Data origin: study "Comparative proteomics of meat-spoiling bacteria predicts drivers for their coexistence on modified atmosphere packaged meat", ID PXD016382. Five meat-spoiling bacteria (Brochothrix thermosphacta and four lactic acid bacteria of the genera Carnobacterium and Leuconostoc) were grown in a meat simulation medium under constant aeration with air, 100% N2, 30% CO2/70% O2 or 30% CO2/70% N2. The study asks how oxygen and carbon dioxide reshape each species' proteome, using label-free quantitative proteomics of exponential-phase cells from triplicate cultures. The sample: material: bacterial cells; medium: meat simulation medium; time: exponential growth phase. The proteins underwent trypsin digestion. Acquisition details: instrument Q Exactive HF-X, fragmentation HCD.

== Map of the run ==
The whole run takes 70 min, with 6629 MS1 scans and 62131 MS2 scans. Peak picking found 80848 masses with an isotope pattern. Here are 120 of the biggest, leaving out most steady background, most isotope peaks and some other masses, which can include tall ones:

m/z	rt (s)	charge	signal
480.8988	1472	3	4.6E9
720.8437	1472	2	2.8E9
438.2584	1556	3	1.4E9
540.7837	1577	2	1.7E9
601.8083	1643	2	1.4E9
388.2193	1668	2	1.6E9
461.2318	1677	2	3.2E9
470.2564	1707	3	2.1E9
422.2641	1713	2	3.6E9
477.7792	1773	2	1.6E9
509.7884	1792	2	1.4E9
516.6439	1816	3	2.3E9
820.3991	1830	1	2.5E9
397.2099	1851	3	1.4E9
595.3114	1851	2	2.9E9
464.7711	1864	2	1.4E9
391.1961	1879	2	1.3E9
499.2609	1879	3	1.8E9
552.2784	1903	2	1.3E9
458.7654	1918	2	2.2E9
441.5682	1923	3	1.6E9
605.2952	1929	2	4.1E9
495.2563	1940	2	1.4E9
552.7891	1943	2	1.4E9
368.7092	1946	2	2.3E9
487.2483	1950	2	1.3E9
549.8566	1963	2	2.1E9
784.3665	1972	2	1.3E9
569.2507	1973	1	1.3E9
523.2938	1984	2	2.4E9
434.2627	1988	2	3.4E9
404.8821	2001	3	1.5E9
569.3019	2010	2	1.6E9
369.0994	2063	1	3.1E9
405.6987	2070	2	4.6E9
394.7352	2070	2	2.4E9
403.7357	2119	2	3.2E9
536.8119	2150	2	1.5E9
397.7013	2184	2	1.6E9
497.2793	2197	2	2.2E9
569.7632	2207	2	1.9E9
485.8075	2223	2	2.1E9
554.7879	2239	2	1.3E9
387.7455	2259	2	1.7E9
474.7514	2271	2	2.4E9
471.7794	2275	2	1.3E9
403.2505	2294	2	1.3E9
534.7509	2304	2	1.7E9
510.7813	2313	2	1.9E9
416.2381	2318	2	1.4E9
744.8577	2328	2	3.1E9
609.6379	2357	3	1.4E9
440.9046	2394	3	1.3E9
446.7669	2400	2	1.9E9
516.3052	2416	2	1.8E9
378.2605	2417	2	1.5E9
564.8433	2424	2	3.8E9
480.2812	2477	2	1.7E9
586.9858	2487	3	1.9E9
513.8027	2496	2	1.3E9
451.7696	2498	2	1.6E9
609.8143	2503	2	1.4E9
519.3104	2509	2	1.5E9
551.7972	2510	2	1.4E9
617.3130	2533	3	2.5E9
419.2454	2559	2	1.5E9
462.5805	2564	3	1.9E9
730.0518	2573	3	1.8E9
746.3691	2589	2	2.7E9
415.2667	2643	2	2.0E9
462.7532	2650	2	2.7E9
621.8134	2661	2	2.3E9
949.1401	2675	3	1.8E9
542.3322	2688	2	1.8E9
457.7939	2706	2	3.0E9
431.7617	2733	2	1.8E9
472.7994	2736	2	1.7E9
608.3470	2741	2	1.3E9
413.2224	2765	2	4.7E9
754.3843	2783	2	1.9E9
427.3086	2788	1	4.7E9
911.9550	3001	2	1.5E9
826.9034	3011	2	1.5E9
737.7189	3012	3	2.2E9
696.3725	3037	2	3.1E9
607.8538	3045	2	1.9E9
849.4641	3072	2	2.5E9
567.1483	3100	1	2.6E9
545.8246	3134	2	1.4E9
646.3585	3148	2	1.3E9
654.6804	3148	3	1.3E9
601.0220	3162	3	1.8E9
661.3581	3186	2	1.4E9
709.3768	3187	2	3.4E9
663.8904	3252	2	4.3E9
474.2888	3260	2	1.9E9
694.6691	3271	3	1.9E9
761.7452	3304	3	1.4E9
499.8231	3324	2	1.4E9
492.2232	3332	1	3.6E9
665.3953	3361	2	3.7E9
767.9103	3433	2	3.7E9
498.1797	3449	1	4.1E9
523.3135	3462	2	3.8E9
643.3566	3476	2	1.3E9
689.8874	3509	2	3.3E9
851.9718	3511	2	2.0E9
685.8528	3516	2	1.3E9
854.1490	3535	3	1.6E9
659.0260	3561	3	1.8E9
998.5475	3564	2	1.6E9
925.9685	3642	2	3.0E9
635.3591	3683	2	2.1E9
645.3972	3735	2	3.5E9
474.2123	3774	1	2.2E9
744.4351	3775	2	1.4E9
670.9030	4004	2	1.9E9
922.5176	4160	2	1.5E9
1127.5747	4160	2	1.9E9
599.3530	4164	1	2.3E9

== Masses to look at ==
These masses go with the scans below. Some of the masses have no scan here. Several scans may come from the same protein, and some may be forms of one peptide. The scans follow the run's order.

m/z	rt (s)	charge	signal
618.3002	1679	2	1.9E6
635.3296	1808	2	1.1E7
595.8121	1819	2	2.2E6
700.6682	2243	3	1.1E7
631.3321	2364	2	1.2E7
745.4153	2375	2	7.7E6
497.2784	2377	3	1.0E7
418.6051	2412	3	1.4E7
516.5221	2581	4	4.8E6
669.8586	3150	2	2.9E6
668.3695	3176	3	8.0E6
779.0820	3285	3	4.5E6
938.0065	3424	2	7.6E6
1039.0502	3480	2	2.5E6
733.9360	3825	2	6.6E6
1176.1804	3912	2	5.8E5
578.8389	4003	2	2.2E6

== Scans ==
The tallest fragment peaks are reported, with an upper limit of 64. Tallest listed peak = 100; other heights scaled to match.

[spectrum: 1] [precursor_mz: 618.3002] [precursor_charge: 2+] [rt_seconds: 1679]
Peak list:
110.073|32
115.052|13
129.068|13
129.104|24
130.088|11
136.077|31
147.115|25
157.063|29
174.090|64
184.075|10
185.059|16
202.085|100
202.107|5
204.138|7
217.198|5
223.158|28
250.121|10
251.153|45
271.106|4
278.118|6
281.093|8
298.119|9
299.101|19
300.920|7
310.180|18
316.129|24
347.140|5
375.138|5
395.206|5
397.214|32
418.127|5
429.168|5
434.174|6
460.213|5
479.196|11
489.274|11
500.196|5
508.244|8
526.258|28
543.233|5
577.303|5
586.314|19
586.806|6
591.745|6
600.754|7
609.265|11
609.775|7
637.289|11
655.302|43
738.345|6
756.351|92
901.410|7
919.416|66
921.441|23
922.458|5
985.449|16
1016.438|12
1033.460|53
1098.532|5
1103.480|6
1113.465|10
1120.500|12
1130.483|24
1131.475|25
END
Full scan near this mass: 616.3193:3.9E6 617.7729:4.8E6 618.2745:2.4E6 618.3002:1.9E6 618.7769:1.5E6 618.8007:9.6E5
Peaks accounted for: 147.12 (y1), 985.45 (y9), 1098.53 (y10), 251.15 (b2), 130.09 (y1-NH3), 921.44 (y9-CH4SO), 223.16 (a2), 609.78 (precursor-NH3^2), 110.07 (imm(H))
Rank 1: HLTTDM(ox)AATMK, uncertain; HLTTDMAATM(ox)K, uncertain

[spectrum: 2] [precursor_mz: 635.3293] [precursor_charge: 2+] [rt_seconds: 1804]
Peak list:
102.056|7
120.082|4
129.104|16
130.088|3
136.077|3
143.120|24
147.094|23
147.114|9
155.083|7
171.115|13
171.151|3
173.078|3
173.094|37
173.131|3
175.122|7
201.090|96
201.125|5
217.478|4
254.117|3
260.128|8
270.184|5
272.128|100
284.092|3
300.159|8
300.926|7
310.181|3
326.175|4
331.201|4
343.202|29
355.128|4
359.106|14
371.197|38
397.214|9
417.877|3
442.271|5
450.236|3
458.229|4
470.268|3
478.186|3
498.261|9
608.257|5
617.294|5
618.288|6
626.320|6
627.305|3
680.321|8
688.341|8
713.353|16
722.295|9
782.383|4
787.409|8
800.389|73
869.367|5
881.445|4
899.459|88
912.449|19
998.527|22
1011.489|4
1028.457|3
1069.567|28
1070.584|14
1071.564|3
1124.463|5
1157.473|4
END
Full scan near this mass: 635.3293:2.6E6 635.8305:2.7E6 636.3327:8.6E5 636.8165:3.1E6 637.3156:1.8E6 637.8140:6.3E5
Peaks accounted for: 147.11 (y1), 310.18 (y2), 397.21 (y3), 498.26 (y4), 626.32 (y5), 713.35 (y6), 800.39 (y7), 899.46 (y8), 450.24 (y8^2), 998.53 (y9), 1069.57 (y10), 201.09 (b2), 272.13 (b3), 371.20 (b4), 470.27 (b5), 129.10 (y1-H2O), 130.09 (y1-NH3), 782.38 (y7-H2O), 881.45 (y8-H2O), 254.12 (b3-H2O), 173.09 (a2), 343.20 (a4), 442.27 (a5), 143.12 (int(AV-CO)), 171.12 (int(AV)), 270.18 (int(AVV)), 300.16 (int(EAV)), 102.06 (imm(E)), 136.08 (imm(Y))
Rank 1: AEAVVSSQTSYK, secure

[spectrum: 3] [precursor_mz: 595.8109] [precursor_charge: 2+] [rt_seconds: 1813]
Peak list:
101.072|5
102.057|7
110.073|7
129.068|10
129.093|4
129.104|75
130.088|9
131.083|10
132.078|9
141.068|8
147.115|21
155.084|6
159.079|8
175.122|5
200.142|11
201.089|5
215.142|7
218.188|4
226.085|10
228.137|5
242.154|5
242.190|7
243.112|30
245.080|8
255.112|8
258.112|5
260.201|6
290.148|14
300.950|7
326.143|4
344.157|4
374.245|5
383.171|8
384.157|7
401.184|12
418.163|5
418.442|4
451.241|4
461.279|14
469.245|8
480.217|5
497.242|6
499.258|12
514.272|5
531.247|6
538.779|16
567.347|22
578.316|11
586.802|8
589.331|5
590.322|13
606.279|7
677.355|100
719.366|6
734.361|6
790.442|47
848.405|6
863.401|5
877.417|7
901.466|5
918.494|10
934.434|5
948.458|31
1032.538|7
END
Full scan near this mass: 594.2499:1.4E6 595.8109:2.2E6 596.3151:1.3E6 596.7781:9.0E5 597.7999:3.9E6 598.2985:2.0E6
Peaks accounted for: 147.12 (y1), 260.20 (y2), 374.25 (y3), 461.28 (y4), 590.32 (y5), 677.36 (y6), 790.44 (y7), 918.49 (y8), 1032.54 (y9), 159.08 (b2), 401.18 (b4), 514.27 (b5), 129.10 (y1-H2O), 130.09 (y1-NH3), 242.19 (y2-H2O), 451.24 (y8-NH3^2), 141.07 (b2-H2O), 255.11 (b3-H2O), 383.17 (b4-H2O), 384.16 (b4-NH3), 497.24 (b5-NH3), 131.08 (a2), 586.80 (precursor-H2O^2), 200.14 (int(NI-CO)), 228.14 (int(NI)), 242.15 (int(QI)), 243.11 (int(NQ)), 418.16 (int(SESN)), 101.07 (imm(Q)), 102.06 (imm(E))
Rank 1: GTNQISESNIK, secure

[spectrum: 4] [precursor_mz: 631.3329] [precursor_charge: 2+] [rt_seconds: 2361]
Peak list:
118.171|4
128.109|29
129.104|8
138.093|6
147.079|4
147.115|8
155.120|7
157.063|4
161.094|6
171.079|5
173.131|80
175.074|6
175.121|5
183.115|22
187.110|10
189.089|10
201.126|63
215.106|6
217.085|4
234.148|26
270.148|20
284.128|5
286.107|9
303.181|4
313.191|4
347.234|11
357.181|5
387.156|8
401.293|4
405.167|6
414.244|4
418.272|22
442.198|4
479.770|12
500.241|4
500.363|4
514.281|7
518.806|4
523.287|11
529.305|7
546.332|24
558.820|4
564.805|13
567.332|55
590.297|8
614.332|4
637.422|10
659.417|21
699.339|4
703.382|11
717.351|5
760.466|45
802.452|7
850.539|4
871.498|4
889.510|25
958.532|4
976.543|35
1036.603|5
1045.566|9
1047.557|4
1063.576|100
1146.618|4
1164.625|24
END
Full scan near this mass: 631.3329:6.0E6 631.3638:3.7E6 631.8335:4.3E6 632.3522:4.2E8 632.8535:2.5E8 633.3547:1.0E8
Peaks accounted for: 175.12 (y1), 303.18 (y3), 590.30 (y6), 703.38 (y7), 802.45 (y8), 1047.56 (y11), 1146.62 (y12), 215.11 (b2), 564.81 (y12-H2O^2), 284.13 (b3-H2O), 442.20 (b5-H2O), 187.11 (a2)
Rank 1: DVSSAVIATDAGR, probable

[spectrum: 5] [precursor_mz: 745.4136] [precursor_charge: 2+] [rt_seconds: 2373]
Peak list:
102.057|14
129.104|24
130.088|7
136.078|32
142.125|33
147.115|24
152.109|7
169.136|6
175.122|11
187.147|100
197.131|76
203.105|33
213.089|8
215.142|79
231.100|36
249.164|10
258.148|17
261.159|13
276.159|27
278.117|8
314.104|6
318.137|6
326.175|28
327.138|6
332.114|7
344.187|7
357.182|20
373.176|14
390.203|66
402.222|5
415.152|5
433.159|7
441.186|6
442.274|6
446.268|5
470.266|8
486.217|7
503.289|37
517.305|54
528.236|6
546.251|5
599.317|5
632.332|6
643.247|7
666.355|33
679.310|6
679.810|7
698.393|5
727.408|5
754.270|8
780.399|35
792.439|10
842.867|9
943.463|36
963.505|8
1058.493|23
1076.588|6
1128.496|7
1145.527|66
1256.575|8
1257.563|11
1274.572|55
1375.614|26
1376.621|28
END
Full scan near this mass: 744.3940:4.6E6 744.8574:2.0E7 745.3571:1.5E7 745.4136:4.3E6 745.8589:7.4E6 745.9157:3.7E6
Peaks accounted for: 147.12 (y1), 261.16 (y2), 792.44 (y7), 963.51 (y9), 1076.59 (y10), 698.39 (b7), 129.10 (y1-H2O), 130.09 (y1-NH3), 102.06 (imm(E))
Rank 1: KGEVLGNPSFTVNK, probable
Another precursor seems to contribute: ITESDYNYINEK [z=2] - 215.14 (b2), 276.16 (y2), 344.19 (b3), 390.20 (y3), 503.29 (y4), 546.25 (b5), 666.36 (y5), 780.40 (y6), 943.46 (y7), 1058.49 (y8), 1145.53 (y9), 1274.57 (y10), 1375.61 (y11)

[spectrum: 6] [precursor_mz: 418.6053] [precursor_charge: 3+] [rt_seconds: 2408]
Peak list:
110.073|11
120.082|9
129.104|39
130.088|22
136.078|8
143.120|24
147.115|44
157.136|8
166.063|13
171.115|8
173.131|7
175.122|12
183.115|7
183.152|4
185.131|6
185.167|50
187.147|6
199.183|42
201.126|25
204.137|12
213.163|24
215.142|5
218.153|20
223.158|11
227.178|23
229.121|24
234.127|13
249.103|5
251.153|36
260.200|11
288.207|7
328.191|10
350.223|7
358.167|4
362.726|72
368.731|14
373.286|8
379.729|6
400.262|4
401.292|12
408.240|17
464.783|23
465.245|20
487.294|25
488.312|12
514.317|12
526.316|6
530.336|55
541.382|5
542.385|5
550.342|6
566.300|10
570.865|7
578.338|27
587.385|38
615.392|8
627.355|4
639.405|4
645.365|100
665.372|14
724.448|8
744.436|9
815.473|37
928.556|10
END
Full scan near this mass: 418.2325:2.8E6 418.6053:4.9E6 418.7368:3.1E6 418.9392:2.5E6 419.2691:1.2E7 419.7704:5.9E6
Peaks accounted for: 147.12 (y1), 204.14 (y2), 487.29 (y5), 615.39 (y6), 744.44 (y7), 815.47 (y8), 408.24 (y8^2), 928.56 (y9), 464.78 (y9^2), 514.32 (y10^2), 570.87 (y11^2), 227.18 (b2), 129.10 (y1-H2O), 130.09 (y1-NH3), 199.18 (a2)
Rank 1: ILVIAEKPSVGK, secure
Another precursor seems to contribute: LHVDIIK [z=2] - 251.15 (b2), 260.20 (y2), 350.22 (b3), 373.29 (y3), 488.31 (y4), 578.34 (b5), 587.39 (y5), 724.45 (y6)

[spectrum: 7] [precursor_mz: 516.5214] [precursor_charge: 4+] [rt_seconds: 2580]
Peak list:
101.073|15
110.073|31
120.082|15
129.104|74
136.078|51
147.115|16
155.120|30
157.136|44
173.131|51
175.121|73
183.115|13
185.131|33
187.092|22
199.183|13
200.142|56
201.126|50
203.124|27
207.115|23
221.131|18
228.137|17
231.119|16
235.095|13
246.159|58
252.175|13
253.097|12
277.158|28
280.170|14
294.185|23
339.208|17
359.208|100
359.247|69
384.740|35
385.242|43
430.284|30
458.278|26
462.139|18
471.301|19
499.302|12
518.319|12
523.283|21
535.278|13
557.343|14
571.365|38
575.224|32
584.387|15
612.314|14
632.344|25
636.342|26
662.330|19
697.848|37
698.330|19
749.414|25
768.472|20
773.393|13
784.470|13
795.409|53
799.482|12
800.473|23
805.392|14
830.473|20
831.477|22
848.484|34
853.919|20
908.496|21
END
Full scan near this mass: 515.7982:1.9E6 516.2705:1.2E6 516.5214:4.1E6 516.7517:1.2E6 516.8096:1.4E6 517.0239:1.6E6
Peaks accounted for: 175.12 (y1), 246.16 (y2), 359.25 (y3), 430.28 (y4), 632.34 (y6), 795.41 (y7), 908.50 (y8), 523.28 (y9^2), 662.33 (y11^2), 697.85 (y12^2), 805.39 (y14^2), 853.92 (y15^2), 612.31 (y16^3), 228.14 (b2), 499.30 (y5-H2O), 339.21 (b3-NH3), 200.14 (a2), 101.07 (imm(Q)), 110.07 (imm(H)), 136.08 (imm(Y))
Rank 1: NLKPSQAYDHLYDSAIAR picked at isotope +1, secure

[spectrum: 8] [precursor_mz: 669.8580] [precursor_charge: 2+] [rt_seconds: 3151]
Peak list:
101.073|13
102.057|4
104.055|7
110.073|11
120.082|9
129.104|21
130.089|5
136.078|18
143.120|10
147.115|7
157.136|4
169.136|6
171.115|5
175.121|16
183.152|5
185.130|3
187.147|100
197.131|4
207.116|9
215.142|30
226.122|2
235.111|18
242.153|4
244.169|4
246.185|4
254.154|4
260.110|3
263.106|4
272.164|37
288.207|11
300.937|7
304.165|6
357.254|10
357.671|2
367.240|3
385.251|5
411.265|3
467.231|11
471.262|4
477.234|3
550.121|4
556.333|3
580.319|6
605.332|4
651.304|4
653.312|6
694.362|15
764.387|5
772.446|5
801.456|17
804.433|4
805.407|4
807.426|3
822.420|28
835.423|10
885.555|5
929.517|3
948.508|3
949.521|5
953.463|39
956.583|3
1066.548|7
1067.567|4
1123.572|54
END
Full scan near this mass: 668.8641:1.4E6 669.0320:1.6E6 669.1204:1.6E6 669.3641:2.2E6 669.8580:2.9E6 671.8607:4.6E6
Peaks accounted for: 175.12 (y1), 304.17 (y2), 467.23 (y3), 580.32 (y4), 694.36 (y5), 822.42 (y6), 953.46 (y7), 477.23 (y7^2), 1066.55 (y8), 1123.57 (y9), 215.14 (b2), 272.16 (b3), 385.25 (b4), 197.13 (b2-H2O), 254.15 (b3-H2O), 367.24 (b4-H2O), 187.15 (a2), 244.17 (a3), 357.25 (a4), 143.12 (int(LG-CO)), 171.12 (int(LG)), 260.11 (int(MQ)), 101.07 (imm(Q)), 102.06 (imm(E)), 104.06 (imm(M)), 136.08 (imm(Y))
Rank 1: TLGLMQNLYER picked at isotope +1, secure

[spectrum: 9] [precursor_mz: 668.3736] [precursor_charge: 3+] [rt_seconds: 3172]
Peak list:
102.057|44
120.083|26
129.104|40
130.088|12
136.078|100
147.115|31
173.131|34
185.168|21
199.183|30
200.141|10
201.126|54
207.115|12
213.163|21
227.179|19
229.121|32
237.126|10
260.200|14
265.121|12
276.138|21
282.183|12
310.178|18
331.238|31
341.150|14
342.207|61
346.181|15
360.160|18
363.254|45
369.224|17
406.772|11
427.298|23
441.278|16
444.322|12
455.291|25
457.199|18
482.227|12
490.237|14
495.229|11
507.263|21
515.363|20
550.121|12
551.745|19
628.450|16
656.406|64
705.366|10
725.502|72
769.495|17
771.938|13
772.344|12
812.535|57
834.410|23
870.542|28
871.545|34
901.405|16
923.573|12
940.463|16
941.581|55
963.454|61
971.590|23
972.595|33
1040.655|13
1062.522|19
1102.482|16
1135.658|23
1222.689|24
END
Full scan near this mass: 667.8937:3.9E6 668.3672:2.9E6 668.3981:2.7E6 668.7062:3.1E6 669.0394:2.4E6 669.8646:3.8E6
Peaks accounted for: 147.12 (y1), 260.20 (y2), 331.24 (y3), 444.32 (y4), 515.36 (y5), 628.45 (y6), 725.50 (y7), 363.25 (y7^2), 812.54 (y8), 406.77 (y8^2), 941.58 (y9), 1040.66 (y10), 507.26 (b4), 705.37 (b6), 834.41 (b7), 963.45 (b8), 482.23 (b8^2), 1062.52 (b9), 129.10 (y1-H2O), 130.09 (y1-NH3), 427.30 (y4-NH3), 923.57 (y9-H2O), 490.24 (b4-NH3), 229.12 (int(EV)), 282.18 (int(PLA)), 457.20 (int(PTEE)), 102.06 (imm(E)), 136.08 (imm(Y))
Rank 1: KYSQPTEEVESPLALALK, secure
Another precursor seems to contribute: ISYTTLPEVALK [z=2] - 201.13 (b2), 656.41 (y6), 769.50 (y7), 870.54 (y8), 971.59 (y9)

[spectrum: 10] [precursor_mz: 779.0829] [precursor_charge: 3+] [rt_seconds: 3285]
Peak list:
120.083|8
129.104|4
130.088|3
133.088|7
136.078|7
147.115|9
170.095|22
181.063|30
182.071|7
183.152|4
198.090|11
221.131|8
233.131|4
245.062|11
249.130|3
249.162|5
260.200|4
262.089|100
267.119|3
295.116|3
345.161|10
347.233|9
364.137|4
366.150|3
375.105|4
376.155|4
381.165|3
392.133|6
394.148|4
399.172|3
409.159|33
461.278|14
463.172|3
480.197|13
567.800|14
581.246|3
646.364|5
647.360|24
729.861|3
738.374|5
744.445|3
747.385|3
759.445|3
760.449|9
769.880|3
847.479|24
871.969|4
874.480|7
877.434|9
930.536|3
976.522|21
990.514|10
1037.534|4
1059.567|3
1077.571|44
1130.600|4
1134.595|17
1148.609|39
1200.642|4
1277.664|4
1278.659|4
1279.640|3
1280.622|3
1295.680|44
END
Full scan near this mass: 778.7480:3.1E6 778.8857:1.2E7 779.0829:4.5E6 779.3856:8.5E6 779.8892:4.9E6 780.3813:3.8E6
Peaks accounted for: 646.36 (y5), 759.45 (y6), 874.48 (y7), 1037.53 (y8), 1134.60 (y9), 567.80 (y9^2), 1200.64 (b10), 136.08 (imm(Y)), 760.45 (y6 isotope)
Rank 1: EKQQIEYAPLPYDLTELQR picked at isotope +1, favoured

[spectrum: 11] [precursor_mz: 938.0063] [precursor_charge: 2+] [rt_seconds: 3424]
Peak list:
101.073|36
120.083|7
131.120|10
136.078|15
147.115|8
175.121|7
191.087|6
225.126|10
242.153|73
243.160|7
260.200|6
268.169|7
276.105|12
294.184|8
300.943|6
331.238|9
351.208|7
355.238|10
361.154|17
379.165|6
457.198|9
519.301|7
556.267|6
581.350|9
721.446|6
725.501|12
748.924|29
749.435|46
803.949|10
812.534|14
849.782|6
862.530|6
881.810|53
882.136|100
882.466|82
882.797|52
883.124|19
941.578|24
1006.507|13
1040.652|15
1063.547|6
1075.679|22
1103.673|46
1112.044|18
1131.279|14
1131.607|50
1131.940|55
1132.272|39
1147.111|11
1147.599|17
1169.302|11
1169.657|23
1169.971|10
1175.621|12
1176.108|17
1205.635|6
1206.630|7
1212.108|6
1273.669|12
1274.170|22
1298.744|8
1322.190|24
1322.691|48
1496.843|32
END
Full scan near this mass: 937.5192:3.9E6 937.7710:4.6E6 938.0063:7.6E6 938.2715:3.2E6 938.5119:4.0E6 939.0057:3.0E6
Compared with scan 9, this peptide measures about 128.10 Da lighter. The peaks in common include that scan's y1, y2, y3, y7, y8, y9 and y10. Shifted by that mass: scan 9's b4 to 379.17 (b3 here).
Peaks accounted for: 147.12 (y1), 260.20 (y2), 331.24 (y3), 725.50 (y7), 812.53 (y8), 941.58 (y9), 1040.65 (y10), 1298.74 (y12), 1496.84 (y14), 748.92 (y14^2), 379.17 (b3), 803.95 (y15-H2O^2), 361.15 (b3-H2O), 101.07 (imm(Q)), 136.08 (imm(Y))
Rank 1: YSQPTEEVESPLALALK, secure

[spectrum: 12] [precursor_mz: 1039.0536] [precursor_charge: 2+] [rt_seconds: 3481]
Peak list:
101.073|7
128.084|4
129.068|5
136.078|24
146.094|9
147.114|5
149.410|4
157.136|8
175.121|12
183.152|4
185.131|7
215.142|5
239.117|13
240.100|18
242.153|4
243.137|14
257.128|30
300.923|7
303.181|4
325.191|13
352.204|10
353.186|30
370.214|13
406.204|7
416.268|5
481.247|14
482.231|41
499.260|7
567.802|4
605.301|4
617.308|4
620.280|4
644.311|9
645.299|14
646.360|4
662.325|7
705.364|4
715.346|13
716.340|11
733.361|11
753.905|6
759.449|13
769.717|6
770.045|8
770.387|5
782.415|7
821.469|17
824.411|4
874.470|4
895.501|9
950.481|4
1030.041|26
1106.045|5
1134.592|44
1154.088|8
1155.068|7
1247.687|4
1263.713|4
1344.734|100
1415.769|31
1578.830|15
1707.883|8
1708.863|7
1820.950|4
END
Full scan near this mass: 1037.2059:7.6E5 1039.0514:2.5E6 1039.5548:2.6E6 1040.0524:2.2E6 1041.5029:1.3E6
Peaks accounted for: 175.12 (y1), 303.18 (y2), 416.27 (y3), 646.36 (y5), 759.45 (y6), 874.47 (y7), 1134.59 (y9), 567.80 (y9^2), 1247.69 (y10), 1344.73 (y11), 1415.77 (y12), 1578.83 (y13), 1707.88 (y14), 1820.95 (y15), 257.13 (b2), 370.21 (b3), 499.26 (b4), 662.33 (b5), 733.36 (b6), 239.12 (b2-H2O), 240.10 (b2-NH3), 352.20 (b3-H2O), 353.19 (b3-NH3), 481.25 (b4-H2O), 482.23 (b4-NH3), 644.31 (b5-H2O), 645.30 (b5-NH3), 715.35 (b6-H2O), 716.34 (b6-NH3), 101.07 (a1), 705.36 (a6), 1030.04 (precursor-H2O^2), 215.14 (int(LT)), 242.15 (int(QI)), 243.14 (int(IE)), 406.20 (int(IEY)), 136.08 (imm(Y))
Rank 1: QQIEYAPLPYDLTELQR, secure

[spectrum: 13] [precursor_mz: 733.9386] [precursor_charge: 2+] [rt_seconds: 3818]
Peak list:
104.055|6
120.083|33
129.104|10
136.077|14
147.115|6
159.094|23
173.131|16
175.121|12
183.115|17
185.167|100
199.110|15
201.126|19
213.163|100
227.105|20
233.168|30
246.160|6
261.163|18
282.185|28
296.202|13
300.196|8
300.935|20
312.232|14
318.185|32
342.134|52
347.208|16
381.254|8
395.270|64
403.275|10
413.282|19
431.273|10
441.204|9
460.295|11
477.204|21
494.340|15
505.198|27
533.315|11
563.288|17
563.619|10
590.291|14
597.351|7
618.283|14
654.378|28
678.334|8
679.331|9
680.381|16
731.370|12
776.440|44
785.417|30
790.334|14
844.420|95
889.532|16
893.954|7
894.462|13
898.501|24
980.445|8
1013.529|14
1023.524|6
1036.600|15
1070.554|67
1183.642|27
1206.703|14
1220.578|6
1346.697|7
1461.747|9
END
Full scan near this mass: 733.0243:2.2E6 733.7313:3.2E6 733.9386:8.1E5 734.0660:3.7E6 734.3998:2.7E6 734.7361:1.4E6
Peaks accounted for: 147.12 (y1), 776.44 (y7), 889.53 (y8), 1036.60 (y9), 1206.70 (y11), 261.16 (b2), 318.19 (b3), 431.27 (b4), 129.10 (y1-H2O), 300.20 (y3-NH3), 233.17 (a2), 403.28 (a4), 120.08 (imm(F)), 136.08 (imm(Y))
Rank 1: FLGLFLPAYQAVK, probable

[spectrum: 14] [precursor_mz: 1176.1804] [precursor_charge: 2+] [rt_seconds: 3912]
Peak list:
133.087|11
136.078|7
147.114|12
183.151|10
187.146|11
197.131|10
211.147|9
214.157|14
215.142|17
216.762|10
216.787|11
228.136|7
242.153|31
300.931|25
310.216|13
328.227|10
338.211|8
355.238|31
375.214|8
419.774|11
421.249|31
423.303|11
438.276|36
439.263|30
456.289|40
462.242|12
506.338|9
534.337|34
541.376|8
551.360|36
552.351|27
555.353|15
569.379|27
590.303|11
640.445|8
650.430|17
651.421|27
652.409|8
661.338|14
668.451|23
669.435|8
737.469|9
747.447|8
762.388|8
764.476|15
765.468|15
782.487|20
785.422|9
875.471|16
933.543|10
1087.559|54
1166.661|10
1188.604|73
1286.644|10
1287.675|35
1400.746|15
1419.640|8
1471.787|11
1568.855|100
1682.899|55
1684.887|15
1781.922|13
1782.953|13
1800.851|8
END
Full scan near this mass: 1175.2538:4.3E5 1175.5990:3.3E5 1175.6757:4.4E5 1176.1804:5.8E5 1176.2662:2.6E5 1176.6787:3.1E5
Peaks accounted for: 147.11 (y1), 462.24 (y3), 590.30 (y4), 661.34 (y5), 762.39 (y6), 875.47 (y7), 1087.56 (y9), 1188.60 (y10), 1287.68 (y11), 1400.75 (y12), 1471.79 (y13), 1568.86 (y14), 1682.90 (y15), 242.15 (b2), 355.24 (b3), 456.29 (b4), 569.38 (b5), 668.45 (b6), 782.49 (b7), 338.21 (b3-NH3), 438.28 (b4-H2O), 439.26 (b4-NH3), 551.36 (b5-H2O), 552.35 (b5-NH3), 650.43 (b6-H2O), 651.42 (b6-NH3), 764.48 (b7-H2O), 765.47 (b7-NH3), 933.54 (b9-NH3), 214.16 (a2), 541.38 (a5), 640.45 (a6), 1166.66 (precursor-H2O^2), 187.15 (int(LT-CO)), 197.13 (int(LT-H2O)), 215.14 (int(LT)), 310.22 (int(LLT-H2O)), 328.23 (int(LLT))
Rank 1: QLLTLVNPALVTPDLTAQWEK picked at isotope +1, secure

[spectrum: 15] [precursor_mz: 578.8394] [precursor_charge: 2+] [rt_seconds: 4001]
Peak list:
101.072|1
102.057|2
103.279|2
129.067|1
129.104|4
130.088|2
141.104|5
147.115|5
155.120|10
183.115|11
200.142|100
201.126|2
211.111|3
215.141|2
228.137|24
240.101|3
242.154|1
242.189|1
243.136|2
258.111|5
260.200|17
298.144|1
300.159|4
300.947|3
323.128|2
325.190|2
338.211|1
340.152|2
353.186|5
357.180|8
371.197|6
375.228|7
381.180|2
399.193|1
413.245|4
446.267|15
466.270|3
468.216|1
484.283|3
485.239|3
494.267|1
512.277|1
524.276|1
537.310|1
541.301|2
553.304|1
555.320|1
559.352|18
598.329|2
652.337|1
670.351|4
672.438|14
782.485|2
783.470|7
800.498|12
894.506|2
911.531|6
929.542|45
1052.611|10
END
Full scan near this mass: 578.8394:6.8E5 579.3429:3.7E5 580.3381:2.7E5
Peaks accounted for: 147.12 (y1), 559.35 (y5), 672.44 (y6), 800.50 (y7), 242.15 (b2), 357.18 (b3), 485.24 (b4), 598.33 (b5), 129.10 (y1-H2O), 130.09 (y1-NH3), 782.49 (y7-H2O), 783.47 (y7-NH3), 340.15 (b3-NH3), 468.22 (b4-NH3), 652.34 (b6-NH3), 101.07 (imm(Q)), 102.06 (imm(E))
Rank 1: IQDQIAELVK, probable

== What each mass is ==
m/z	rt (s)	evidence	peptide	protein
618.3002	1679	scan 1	HLTTDM(ox)AATMK (site uncertain)	DNA topoisomerase (A0AAW9JPC2)
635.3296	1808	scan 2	AEAVVSSQTSYK	DNA topoisomerase (A0AAW9JPC2)
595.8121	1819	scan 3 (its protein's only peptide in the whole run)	GTNQISESNIK	Metallophosphoesterase (A0AAW9JRR0) (rests on one peptide)
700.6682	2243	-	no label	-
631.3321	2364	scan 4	DVSSAVIATDAGR	DNA topoisomerase (A0AAW9JPC2)
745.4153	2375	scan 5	KGEVLGNPSFTVNK	DNA topoisomerase (A0AAW9JPC2)
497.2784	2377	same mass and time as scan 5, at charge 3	KGEVLGNPSFTVNK	DNA topoisomerase (A0AAW9JPC2)
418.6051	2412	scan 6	ILVIAEKPSVGK	DNA topoisomerase (A0AAW9JPC2)
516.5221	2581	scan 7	NLKPSQAYDHLYDSAIAR picked at isotope +1	DNA topoisomerase (A0AAW9JPC2)
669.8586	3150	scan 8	TLGLMQNLYER picked at isotope +1	DNA topoisomerase (A0AAW9JPC2)
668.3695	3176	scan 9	KYSQPTEEVESPLALALK	DNA topoisomerase (A0AAW9JPC2)
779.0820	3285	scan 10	EKQQIEYAPLPYDLTELQR picked at isotope +1 (uncertain)	DNA topoisomerase (A0AAW9JPC2), if the peptide is right
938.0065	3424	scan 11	YSQPTEEVESPLALALK	DNA topoisomerase (A0AAW9JPC2)
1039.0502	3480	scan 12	QQIEYAPLPYDLTELQR	DNA topoisomerase (A0AAW9JPC2)
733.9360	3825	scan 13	FLGLFLPAYQAVK	DNA topoisomerase (A0AAW9JPC2)
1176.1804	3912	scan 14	QLLTLVNPALVTPDLTAQWEK picked at isotope +1	DNA topoisomerase (A0AAW9JPC2)
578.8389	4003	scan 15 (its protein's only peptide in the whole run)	IQDQIAELVK	Uncharacterized protein (A0ABP2B4N6) (rests on one peptide)

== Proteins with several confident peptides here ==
- Scans 1, 2, 4, 5, 6, 7, 8, 9, 11, 12, 13 and 14: 12 peptides of DNA topoisomerase (RAK27_06545, A0AAW9JPC2). These scans cover residues 3-14, 95-107, 145-162, 262-278, 291-301, 314-324, 392-404, 430-455, 512-532 and 667-684 of its 692 residues. Scan 10 may belong here too.